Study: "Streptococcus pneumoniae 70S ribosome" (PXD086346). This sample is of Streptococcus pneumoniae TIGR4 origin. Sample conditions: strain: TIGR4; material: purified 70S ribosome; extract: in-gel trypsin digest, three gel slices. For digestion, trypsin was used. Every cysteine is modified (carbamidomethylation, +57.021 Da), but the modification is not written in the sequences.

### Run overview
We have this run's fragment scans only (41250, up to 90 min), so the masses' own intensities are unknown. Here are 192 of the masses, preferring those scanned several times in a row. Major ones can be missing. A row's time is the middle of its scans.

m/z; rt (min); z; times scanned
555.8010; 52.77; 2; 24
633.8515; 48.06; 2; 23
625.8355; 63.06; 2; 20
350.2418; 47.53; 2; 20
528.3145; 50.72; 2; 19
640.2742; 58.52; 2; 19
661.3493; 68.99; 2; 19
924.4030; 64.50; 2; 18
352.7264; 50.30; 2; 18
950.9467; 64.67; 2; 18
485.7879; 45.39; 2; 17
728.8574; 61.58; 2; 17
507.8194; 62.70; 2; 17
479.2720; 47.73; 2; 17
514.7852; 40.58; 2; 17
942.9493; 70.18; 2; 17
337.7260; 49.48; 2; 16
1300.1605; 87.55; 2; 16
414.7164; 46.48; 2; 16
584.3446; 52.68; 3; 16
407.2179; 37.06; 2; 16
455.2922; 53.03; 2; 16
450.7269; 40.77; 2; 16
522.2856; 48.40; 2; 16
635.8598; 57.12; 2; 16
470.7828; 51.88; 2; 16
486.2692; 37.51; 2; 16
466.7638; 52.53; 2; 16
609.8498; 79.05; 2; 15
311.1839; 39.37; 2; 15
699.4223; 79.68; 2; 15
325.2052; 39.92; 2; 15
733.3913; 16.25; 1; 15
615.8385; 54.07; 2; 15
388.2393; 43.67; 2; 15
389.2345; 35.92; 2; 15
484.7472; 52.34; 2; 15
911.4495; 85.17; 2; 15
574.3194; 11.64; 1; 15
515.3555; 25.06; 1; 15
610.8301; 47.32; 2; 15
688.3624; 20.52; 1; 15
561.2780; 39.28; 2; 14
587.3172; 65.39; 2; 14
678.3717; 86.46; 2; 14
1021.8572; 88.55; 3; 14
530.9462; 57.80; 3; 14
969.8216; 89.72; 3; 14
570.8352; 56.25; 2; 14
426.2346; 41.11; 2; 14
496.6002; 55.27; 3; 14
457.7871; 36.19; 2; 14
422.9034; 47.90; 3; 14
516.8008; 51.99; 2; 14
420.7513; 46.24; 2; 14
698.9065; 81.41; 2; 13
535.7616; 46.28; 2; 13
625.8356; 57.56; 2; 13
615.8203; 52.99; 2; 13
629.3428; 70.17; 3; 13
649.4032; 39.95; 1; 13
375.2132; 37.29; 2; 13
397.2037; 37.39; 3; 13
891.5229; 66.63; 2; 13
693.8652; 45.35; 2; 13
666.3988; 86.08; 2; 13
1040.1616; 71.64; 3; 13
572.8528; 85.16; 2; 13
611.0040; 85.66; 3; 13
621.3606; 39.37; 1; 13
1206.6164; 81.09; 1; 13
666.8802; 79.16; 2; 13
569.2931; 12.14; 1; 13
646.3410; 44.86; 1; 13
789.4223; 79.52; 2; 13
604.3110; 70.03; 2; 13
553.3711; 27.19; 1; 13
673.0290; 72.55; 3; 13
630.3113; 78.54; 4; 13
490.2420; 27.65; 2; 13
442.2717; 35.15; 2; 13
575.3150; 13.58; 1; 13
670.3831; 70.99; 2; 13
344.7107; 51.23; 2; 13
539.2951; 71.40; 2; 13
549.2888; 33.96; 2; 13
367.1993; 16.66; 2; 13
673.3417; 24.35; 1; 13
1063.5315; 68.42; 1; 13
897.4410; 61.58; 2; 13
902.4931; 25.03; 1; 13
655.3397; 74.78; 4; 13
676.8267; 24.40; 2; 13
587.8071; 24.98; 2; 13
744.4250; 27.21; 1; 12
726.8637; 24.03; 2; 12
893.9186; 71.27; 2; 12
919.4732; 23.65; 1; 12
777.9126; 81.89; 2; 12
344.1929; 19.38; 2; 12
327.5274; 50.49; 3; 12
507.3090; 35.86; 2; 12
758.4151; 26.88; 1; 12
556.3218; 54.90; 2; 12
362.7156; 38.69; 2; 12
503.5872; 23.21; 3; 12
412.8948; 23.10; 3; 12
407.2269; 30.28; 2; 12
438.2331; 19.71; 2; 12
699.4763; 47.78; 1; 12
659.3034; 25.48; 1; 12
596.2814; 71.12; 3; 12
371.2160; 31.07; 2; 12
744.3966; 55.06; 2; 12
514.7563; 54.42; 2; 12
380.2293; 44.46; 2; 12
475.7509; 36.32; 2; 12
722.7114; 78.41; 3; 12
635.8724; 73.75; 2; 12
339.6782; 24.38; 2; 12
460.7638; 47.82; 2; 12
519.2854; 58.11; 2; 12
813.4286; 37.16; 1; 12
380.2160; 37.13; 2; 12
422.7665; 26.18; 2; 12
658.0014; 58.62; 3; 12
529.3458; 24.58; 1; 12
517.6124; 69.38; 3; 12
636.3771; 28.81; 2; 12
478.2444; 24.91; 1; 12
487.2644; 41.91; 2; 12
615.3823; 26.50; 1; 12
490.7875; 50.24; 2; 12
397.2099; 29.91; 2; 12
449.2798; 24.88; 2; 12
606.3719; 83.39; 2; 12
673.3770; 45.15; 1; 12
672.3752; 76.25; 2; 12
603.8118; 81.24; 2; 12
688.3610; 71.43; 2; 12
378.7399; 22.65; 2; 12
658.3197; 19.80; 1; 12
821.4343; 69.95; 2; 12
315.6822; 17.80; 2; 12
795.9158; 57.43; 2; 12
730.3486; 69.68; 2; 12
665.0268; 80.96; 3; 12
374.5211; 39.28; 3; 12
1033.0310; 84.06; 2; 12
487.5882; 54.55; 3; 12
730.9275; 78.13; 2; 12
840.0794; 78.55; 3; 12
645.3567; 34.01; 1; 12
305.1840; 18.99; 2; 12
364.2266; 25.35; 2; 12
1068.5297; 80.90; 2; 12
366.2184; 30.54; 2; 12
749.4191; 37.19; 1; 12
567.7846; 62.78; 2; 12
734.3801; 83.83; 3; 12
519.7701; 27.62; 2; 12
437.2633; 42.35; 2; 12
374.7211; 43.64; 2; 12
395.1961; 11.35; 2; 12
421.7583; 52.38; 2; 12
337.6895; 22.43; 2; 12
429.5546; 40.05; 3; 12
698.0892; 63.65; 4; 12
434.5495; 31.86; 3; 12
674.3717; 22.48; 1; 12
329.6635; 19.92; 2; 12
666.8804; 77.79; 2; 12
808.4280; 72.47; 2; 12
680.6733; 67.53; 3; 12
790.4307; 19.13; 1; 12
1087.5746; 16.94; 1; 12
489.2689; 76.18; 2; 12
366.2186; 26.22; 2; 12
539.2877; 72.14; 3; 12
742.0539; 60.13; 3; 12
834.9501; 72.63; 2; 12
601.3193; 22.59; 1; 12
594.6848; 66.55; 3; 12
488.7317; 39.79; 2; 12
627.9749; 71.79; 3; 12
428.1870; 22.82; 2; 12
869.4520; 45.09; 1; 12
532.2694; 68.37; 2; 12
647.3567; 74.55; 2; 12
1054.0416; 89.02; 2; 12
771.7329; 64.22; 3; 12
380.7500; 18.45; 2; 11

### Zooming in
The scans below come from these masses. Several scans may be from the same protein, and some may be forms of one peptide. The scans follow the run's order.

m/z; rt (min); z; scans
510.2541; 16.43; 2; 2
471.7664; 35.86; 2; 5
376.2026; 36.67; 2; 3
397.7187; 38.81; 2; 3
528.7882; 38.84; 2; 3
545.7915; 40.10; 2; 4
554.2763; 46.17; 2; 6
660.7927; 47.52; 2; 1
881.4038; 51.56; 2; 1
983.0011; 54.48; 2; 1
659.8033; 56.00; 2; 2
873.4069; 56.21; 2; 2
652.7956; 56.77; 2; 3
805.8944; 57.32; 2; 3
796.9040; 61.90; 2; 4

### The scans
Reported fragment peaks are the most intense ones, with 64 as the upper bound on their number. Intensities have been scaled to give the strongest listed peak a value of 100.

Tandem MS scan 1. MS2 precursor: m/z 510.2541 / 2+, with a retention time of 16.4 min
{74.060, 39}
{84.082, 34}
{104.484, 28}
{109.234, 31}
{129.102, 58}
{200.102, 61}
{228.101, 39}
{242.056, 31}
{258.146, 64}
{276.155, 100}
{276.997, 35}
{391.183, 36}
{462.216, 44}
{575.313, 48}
Peptide call: SGTAQIADEK (0.90)
From: Penicillin-binding protein 2x (pbpX, P14677)
Explained peaks: y2 (276.155); y2-H2O (258.146); AQ internal (200.102); y1-H2O (129.102); y5 (575.313); y4 (462.216); immonium T (74.060); b3-H2O (228.101); y3 (391.183); immonium K-NH3 (84.082)

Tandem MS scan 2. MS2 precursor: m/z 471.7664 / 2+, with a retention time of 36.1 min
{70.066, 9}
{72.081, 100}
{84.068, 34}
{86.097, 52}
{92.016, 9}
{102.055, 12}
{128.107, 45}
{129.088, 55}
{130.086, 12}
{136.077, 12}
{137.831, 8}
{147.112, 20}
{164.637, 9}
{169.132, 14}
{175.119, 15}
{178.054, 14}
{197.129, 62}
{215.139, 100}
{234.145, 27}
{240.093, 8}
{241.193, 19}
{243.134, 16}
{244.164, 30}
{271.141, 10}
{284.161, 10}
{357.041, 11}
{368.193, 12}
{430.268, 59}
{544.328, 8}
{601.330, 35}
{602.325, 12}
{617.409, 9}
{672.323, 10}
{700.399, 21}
Peptide call: EIVGNPVSK (0.99)
From: Penicillin-binding protein 2x (pbpX, P14677)
Explained peaks: a2 (215.139); immonium V (72.081); PV internal (197.129); y4 (430.268); immonium L/I (86.097); y6 (601.330); y2 (234.145); y7 (700.399); y1 (147.112); b2 (243.134); PV-CO internal (169.132); VGNP internal (368.193); a1 (102.055); y1-NH3 (130.086); VGN internal (271.141); PVS internal (284.161); immonium P (70.066)

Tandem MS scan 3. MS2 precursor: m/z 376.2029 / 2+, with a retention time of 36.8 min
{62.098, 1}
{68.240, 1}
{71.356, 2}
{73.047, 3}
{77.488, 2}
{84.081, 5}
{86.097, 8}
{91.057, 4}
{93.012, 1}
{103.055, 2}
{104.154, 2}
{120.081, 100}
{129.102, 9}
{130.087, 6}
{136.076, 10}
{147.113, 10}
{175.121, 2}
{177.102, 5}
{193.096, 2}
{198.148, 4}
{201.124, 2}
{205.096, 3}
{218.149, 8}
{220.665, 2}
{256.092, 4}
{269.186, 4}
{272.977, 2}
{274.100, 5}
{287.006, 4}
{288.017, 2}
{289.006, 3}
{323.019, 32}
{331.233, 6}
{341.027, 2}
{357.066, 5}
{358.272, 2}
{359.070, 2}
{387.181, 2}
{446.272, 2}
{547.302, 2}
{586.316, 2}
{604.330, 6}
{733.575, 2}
Peptide call: FGTDLAK (0.99)
From: Penicillin-binding protein 2x (pbpX, P14677)
Explained peaks: immonium F (120.081); y1 (147.113); y1-H2O (129.102); y2 (218.149); immonium L/I (86.097); y6 (604.330); y1-NH3 (130.087); y3 (331.233); immonium K-NH3 (84.081); GTD internal (274.100); a2 (177.102); GTD-H2O internal (256.092); b2 (205.096); y6-H2O (586.316); y2-NH3 (201.124); y5 (547.302)

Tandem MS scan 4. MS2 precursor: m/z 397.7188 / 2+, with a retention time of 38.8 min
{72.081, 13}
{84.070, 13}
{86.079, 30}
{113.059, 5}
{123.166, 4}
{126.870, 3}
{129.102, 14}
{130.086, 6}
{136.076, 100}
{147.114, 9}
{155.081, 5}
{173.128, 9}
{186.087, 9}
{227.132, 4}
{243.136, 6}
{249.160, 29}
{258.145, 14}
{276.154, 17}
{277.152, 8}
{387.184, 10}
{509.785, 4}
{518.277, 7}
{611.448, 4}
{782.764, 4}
Peptide call: IYITLGD (0.60); or something else (0.40)
From: a variant or close relative of Penicillin-binding protein 2x (pbpX, P14677), if the peptide is right
Explained peaks: immonium Y (136.076); a2 (249.160); y4-H2O (387.184); b2 (277.152); y5 (518.277)

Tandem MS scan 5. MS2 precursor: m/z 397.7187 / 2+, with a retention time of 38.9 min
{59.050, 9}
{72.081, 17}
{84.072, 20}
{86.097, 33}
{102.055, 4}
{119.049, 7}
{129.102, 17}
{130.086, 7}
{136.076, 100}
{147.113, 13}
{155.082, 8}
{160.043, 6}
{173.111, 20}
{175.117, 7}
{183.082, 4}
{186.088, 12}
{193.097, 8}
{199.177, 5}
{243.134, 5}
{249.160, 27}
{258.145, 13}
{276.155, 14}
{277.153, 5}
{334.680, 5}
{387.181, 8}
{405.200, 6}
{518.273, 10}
Peptide call: IYITLGD (0.80); or something else (0.20)
From: a variant or close relative of Penicillin-binding protein 2x (pbpX, P14677), if the peptide is right
Explained peaks: immonium Y (136.076); immonium L/I (86.097); a2 (249.160); y5 (518.273); y4-H2O (387.181); y4 (405.200); b2 (277.153)

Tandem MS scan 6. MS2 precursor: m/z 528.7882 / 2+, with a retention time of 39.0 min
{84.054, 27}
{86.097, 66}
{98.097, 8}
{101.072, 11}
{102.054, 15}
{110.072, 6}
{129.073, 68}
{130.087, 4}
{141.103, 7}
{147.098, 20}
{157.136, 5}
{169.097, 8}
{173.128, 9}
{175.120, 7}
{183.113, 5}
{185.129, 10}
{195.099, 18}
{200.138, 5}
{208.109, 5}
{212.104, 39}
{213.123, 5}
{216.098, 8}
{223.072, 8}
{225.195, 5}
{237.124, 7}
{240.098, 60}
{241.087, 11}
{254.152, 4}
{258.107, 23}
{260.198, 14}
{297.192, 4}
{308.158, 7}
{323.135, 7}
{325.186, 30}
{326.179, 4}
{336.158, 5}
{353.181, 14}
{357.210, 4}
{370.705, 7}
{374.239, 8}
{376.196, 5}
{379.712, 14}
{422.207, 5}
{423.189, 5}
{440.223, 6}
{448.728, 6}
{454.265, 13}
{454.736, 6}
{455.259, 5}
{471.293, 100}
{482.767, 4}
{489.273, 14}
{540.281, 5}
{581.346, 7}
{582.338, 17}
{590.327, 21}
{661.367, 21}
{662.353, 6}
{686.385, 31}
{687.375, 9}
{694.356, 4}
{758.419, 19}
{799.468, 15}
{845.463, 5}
Peptide call: EQLSQPNLK (0.99)
From: Penicillin-binding protein 2x (pbpX, P14677)
Explained peaks: y4 (471.293); immonium L/I (86.097); b2-H2O (240.098); PN internal (212.104); y6 (686.385); PNL internal (325.186); b2 (258.107); a1 (102.054); y7 (799.468); y2 (260.198); b3-H2O (353.181); y4-NH3 (454.265); immonium Q (101.072); y3 (374.239); SQ internal (216.098); y8-H2O 2+ (455.259); y1-NH3 (130.087); y3-NH3 (357.210)

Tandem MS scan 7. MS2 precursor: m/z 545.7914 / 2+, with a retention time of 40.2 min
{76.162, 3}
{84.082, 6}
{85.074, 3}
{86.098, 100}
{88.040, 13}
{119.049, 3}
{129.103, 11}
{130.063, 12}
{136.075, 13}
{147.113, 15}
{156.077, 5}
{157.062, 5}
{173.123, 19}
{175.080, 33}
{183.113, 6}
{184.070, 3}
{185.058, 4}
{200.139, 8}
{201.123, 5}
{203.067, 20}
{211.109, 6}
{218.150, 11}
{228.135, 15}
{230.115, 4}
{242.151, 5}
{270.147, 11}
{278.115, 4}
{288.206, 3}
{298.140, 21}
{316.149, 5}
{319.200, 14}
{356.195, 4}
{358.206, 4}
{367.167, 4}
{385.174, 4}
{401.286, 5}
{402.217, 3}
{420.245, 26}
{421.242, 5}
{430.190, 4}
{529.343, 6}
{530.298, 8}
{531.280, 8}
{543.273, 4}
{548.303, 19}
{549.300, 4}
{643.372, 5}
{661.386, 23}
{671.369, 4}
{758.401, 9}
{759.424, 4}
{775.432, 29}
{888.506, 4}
Peptide call: DSLNLQTTAK (0.99)
From: Penicillin-binding protein 2x (pbpX, P14677)
Explained peaks: immonium L/I (86.098); y7 (775.432); y4 (420.245); y6 (661.386); b3-H2O (298.140); b2 (203.067); y5 (548.303); y1 (147.113); LN internal (228.135); y3 (319.200); a1 (88.040); y1-H2O (129.103); y2 (218.150); y7-NH3 (758.401); y2-H2O (200.139); y5-NH3 (531.280); y5-H2O (530.298); immonium K-NH3 (84.082); y6-H2O (643.372); LQ internal (242.151); y2-NH3 (201.123); b3 (316.149); NLQ internal (356.195); y8 (888.506); b2-H2O (185.058); QT internal (230.115); b4 (430.190); b5 (543.273)

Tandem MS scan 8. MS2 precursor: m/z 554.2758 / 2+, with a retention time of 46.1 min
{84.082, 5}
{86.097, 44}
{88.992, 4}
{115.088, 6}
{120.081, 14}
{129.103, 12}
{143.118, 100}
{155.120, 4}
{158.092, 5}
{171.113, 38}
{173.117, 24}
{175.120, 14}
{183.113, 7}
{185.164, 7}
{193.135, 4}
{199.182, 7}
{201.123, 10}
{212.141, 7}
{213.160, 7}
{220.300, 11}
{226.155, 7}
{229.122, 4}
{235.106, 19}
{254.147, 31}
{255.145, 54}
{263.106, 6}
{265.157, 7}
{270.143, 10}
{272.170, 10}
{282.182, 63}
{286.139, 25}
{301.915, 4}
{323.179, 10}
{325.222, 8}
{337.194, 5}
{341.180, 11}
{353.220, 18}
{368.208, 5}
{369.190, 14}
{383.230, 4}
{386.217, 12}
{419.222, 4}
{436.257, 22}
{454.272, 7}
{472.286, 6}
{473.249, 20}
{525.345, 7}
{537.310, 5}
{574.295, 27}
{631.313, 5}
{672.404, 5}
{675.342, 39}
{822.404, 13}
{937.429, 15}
Peptide call: GIDFTTSPNR (0.99)
From: Penicillin-binding protein 2x (pbpX, P14677)
Explained peaks: a2 (143.118); immonium L/I (86.097); y6 (675.342); b2 (171.113); y5 (574.295); b3 (286.139); y4 (473.249); y8 (937.429); y3-NH3 (369.190); y1 (175.120); immonium F (120.081); y7 (822.404); y3 (386.217); y1-NH3 (158.092)

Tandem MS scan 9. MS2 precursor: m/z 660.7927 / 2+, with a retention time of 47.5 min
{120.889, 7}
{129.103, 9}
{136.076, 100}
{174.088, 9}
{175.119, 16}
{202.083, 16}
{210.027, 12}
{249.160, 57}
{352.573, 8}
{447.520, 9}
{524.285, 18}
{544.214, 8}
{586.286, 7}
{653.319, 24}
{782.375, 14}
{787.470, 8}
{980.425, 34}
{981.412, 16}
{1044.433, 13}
Peptide call: YLDM[Oxidation]EESYVR (0.99)
From: Penicillin-binding protein 2x (pbpX, P14677)
Explained peaks: immonium Y (136.076); a2 (249.160); y5 (653.319); y4 (524.285); y1 (175.119); y6 (782.375); y8 (1044.433)

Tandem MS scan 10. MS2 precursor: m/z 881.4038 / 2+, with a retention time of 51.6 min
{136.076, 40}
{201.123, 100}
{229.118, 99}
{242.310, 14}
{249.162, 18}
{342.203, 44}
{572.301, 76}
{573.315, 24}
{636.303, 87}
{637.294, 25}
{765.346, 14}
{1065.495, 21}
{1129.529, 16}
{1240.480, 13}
Peptide call: DILYQSNYEPGSTM[Oxidation]K (0.90)
From: Penicillin-binding protein 2x (pbpX, P14677)
Explained peaks: a2 (201.123); b2 (229.118); y6 (636.303); y6-CH4SO (572.301); b3 (342.203); immonium Y (136.076); y7 (765.346)

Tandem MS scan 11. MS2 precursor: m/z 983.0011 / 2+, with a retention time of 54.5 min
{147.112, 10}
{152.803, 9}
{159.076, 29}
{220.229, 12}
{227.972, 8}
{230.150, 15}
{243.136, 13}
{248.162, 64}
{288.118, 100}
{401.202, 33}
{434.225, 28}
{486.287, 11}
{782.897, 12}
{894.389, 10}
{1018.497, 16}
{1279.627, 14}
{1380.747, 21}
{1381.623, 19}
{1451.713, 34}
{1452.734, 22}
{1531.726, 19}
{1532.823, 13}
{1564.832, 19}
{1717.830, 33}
Peptide call: TGEILATTQRPTFDADTK (0.90)
From: Penicillin-binding protein 2x (pbpX, P14677)
Explained peaks: b3 (288.118); y2 (248.162); y13 (1451.713); b4 (401.202); b16 (1717.830); b2 (159.076); y4 (434.225); y2-H2O (230.150); y11 (1279.627); y14 2+ (782.897); y1 (147.112)

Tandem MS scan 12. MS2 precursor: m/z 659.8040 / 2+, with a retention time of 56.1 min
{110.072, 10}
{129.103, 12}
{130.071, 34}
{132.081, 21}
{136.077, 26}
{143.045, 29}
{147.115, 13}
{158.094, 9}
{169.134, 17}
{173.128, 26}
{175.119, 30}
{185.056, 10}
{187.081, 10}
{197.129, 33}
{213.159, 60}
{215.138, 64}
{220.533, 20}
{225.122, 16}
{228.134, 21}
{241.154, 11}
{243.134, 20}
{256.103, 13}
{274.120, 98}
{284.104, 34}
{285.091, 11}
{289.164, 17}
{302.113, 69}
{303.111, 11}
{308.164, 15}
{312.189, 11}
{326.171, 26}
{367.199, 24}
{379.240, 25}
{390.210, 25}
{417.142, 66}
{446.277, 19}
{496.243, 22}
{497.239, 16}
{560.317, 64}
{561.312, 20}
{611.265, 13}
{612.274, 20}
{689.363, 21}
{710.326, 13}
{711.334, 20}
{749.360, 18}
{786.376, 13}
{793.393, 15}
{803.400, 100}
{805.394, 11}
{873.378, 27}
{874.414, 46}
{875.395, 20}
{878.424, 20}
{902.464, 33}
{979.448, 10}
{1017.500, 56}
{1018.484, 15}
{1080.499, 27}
Peptide call: DWDVNEGLTGGR (0.99)
From: Penicillin-binding protein 2x (pbpX, P14677)
Explained peaks: y8 (803.400); a2 (274.120); b2 (302.113); b3 (417.142); LT internal (215.138); y6 (560.317); y10 (1017.500); b2-H2O (284.104); LT-H2O internal (197.129); y9 (902.464); y1 (175.119); y4 (390.210); y7 (689.363); y3 (289.164); y8-NH3 (786.376); y1-NH3 (158.094)

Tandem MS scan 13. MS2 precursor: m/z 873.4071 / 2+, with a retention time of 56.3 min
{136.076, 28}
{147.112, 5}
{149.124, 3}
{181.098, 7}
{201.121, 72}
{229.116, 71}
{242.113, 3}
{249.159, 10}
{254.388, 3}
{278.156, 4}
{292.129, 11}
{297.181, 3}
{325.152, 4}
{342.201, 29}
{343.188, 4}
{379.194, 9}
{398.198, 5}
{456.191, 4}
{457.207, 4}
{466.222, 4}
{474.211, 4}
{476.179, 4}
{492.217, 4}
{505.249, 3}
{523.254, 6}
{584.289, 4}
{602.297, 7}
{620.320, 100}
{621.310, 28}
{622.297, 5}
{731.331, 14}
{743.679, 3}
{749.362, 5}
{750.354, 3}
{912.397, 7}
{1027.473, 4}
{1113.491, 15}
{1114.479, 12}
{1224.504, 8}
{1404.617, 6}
Relative to scan 10, the neutral mass is about 15.99 Da lighter. The peaks in common include scan 10's b2 and b3. Shifted by that mass: scan 10's y7 to 749.362.
Peptide call: DILYQSNYEPGSTMK (0.99)
From: Penicillin-binding protein 2x (pbpX, P14677)
Explained peaks: a2 (201.121); b2 (229.116); b3 (342.201); immonium Y (136.076); y10 (1113.491); y7-H2O (731.331); YQ internal (292.129); y3 (379.194); y11-NH3 (1224.504); y6-H2O (602.297); y8 (912.397); y12 (1404.617); y5 (523.254); y7 (749.362); y1 (147.112); y2 (278.156); y13-H2O 2+ (750.354); PGS internal (242.113); y5-H2O (505.249)

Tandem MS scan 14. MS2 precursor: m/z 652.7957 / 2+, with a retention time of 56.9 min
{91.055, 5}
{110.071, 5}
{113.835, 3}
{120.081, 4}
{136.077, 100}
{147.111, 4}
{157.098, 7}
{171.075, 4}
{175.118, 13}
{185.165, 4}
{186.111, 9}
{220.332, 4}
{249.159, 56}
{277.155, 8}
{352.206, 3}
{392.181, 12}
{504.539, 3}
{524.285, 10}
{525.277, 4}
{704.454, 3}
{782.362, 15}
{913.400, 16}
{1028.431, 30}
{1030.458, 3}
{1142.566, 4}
Against scan 9, the neutral mass is about 15.99 Da lighter. Shared peaks include scan 9's y1, y4 and y6. Moved by the same mass: that scan's y8 to 1028.431.
Peptide call: YLDMEESYVR (0.99)
From: Penicillin-binding protein 2x (pbpX, P14677)
Explained peaks: immonium Y (136.077); a2 (249.159); y8 (1028.431); y7 (913.400); y6 (782.362); y1 (175.118); b3 (392.181); y4 (524.285); b2 (277.155)

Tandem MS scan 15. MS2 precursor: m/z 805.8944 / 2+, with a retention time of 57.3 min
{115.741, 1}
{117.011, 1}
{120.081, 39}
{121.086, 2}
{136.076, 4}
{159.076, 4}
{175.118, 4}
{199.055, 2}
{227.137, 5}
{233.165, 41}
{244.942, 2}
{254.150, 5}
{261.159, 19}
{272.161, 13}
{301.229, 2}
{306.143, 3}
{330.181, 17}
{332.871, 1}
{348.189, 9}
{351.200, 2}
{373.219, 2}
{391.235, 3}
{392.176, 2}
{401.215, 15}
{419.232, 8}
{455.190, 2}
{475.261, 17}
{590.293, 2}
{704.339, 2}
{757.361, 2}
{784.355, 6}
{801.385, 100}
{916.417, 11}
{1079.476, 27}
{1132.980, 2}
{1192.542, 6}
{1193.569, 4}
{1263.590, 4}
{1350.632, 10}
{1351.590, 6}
Peptide call: FISAIYDPNDQTAR (0.35); or FISALYDPNDQTAR (0.30); or FLSAIYDPNDQTAR (0.30)
From: Penicillin-binding protein 2x (pbpX, P14677)
Explained peaks (best match): y7 (801.385); a2 (233.165); immonium F (120.081); y9 (1079.476); b2 (261.159); b3-H2O (330.181); y4 (475.261); b4-H2O (401.215); ISA internal (272.161); y8 (916.417); y12 (1350.632); b3 (348.189); b4 (419.232); y10 (1192.542); y7-NH3 (784.355); ISA-H2O internal (254.150); SA internal (159.076); y11 (1263.590); immonium Y (136.076); y1 (175.118); a4 (391.235); immonium F M+1 (121.086); PNDQ internal (455.190); y5 (590.293); y6 (704.339)

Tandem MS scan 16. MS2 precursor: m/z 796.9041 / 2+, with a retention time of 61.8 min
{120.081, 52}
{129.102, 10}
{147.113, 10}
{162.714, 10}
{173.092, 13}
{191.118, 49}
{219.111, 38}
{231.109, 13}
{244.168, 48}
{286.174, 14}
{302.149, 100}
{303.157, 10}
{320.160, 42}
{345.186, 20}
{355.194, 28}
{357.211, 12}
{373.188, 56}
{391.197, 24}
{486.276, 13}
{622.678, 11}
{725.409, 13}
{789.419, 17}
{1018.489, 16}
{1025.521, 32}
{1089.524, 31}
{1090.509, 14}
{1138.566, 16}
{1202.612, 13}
Peptide call: AFTAIANDGVM[Oxidation]LEPK (0.99)
From: Penicillin-binding protein 2x (pbpX, P14677)
Explained peaks: b3-H2O (302.149); b4-H2O (373.188); immonium F (120.081); a2 (191.118); y2 (244.168); b3 (320.160); b2 (219.111); y10-CH4SO (1025.521); y10 (1089.524); y3-H2O (355.194); b4 (391.197); y7 (789.419); y9 (1018.489); TAI internal (286.174); TA internal (173.092); y11 (1202.612); b5-H2O (486.276); TAIA internal (357.211); y1-H2O (129.102); y1 (147.113)

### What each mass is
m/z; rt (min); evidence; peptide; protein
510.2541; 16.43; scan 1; SGTAQIADEK; pbpX
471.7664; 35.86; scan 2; EIVGNPVSK; pbpX
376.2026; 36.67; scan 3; FGTDLAK; pbpX
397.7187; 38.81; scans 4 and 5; IYITLGD (uncertain); a variant or close relative of pbpX, if the peptide is right
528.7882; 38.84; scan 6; EQLSQPNLK; pbpX
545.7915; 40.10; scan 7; DSLNLQTTAK; pbpX
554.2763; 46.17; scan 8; GIDFTTSPNR; pbpX
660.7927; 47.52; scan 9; YLDM[Oxidation]EESYVR; pbpX
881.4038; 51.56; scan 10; DILYQSNYEPGSTM[Oxidation]K; pbpX
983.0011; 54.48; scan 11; TGEILATTQRPTFDADTK; pbpX
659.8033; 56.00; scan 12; DWDVNEGLTGGR; pbpX
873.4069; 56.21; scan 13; DILYQSNYEPGSTMK; pbpX
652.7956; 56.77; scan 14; YLDMEESYVR; pbpX
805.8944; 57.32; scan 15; FISAIYDPNDQTAR (I or L uncertain); pbpX
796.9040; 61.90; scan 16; AFTAIANDGVM[Oxidation]LEPK; pbpX

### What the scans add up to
- Scans 1, 2, 3, 6, 7, 8, 9, 10, 11, 12, 13, 14, 15 and 16: 12 peptides of Penicillin-binding protein 2x (pbpX, P14677). These scans cover residues 54-60, 129-147, 177-186, 298-315, 326-340, 373-384, 464-492, 497-505, 548-557 and 616-625 of its 750 residues. Scans 4 and 5 may belong here too.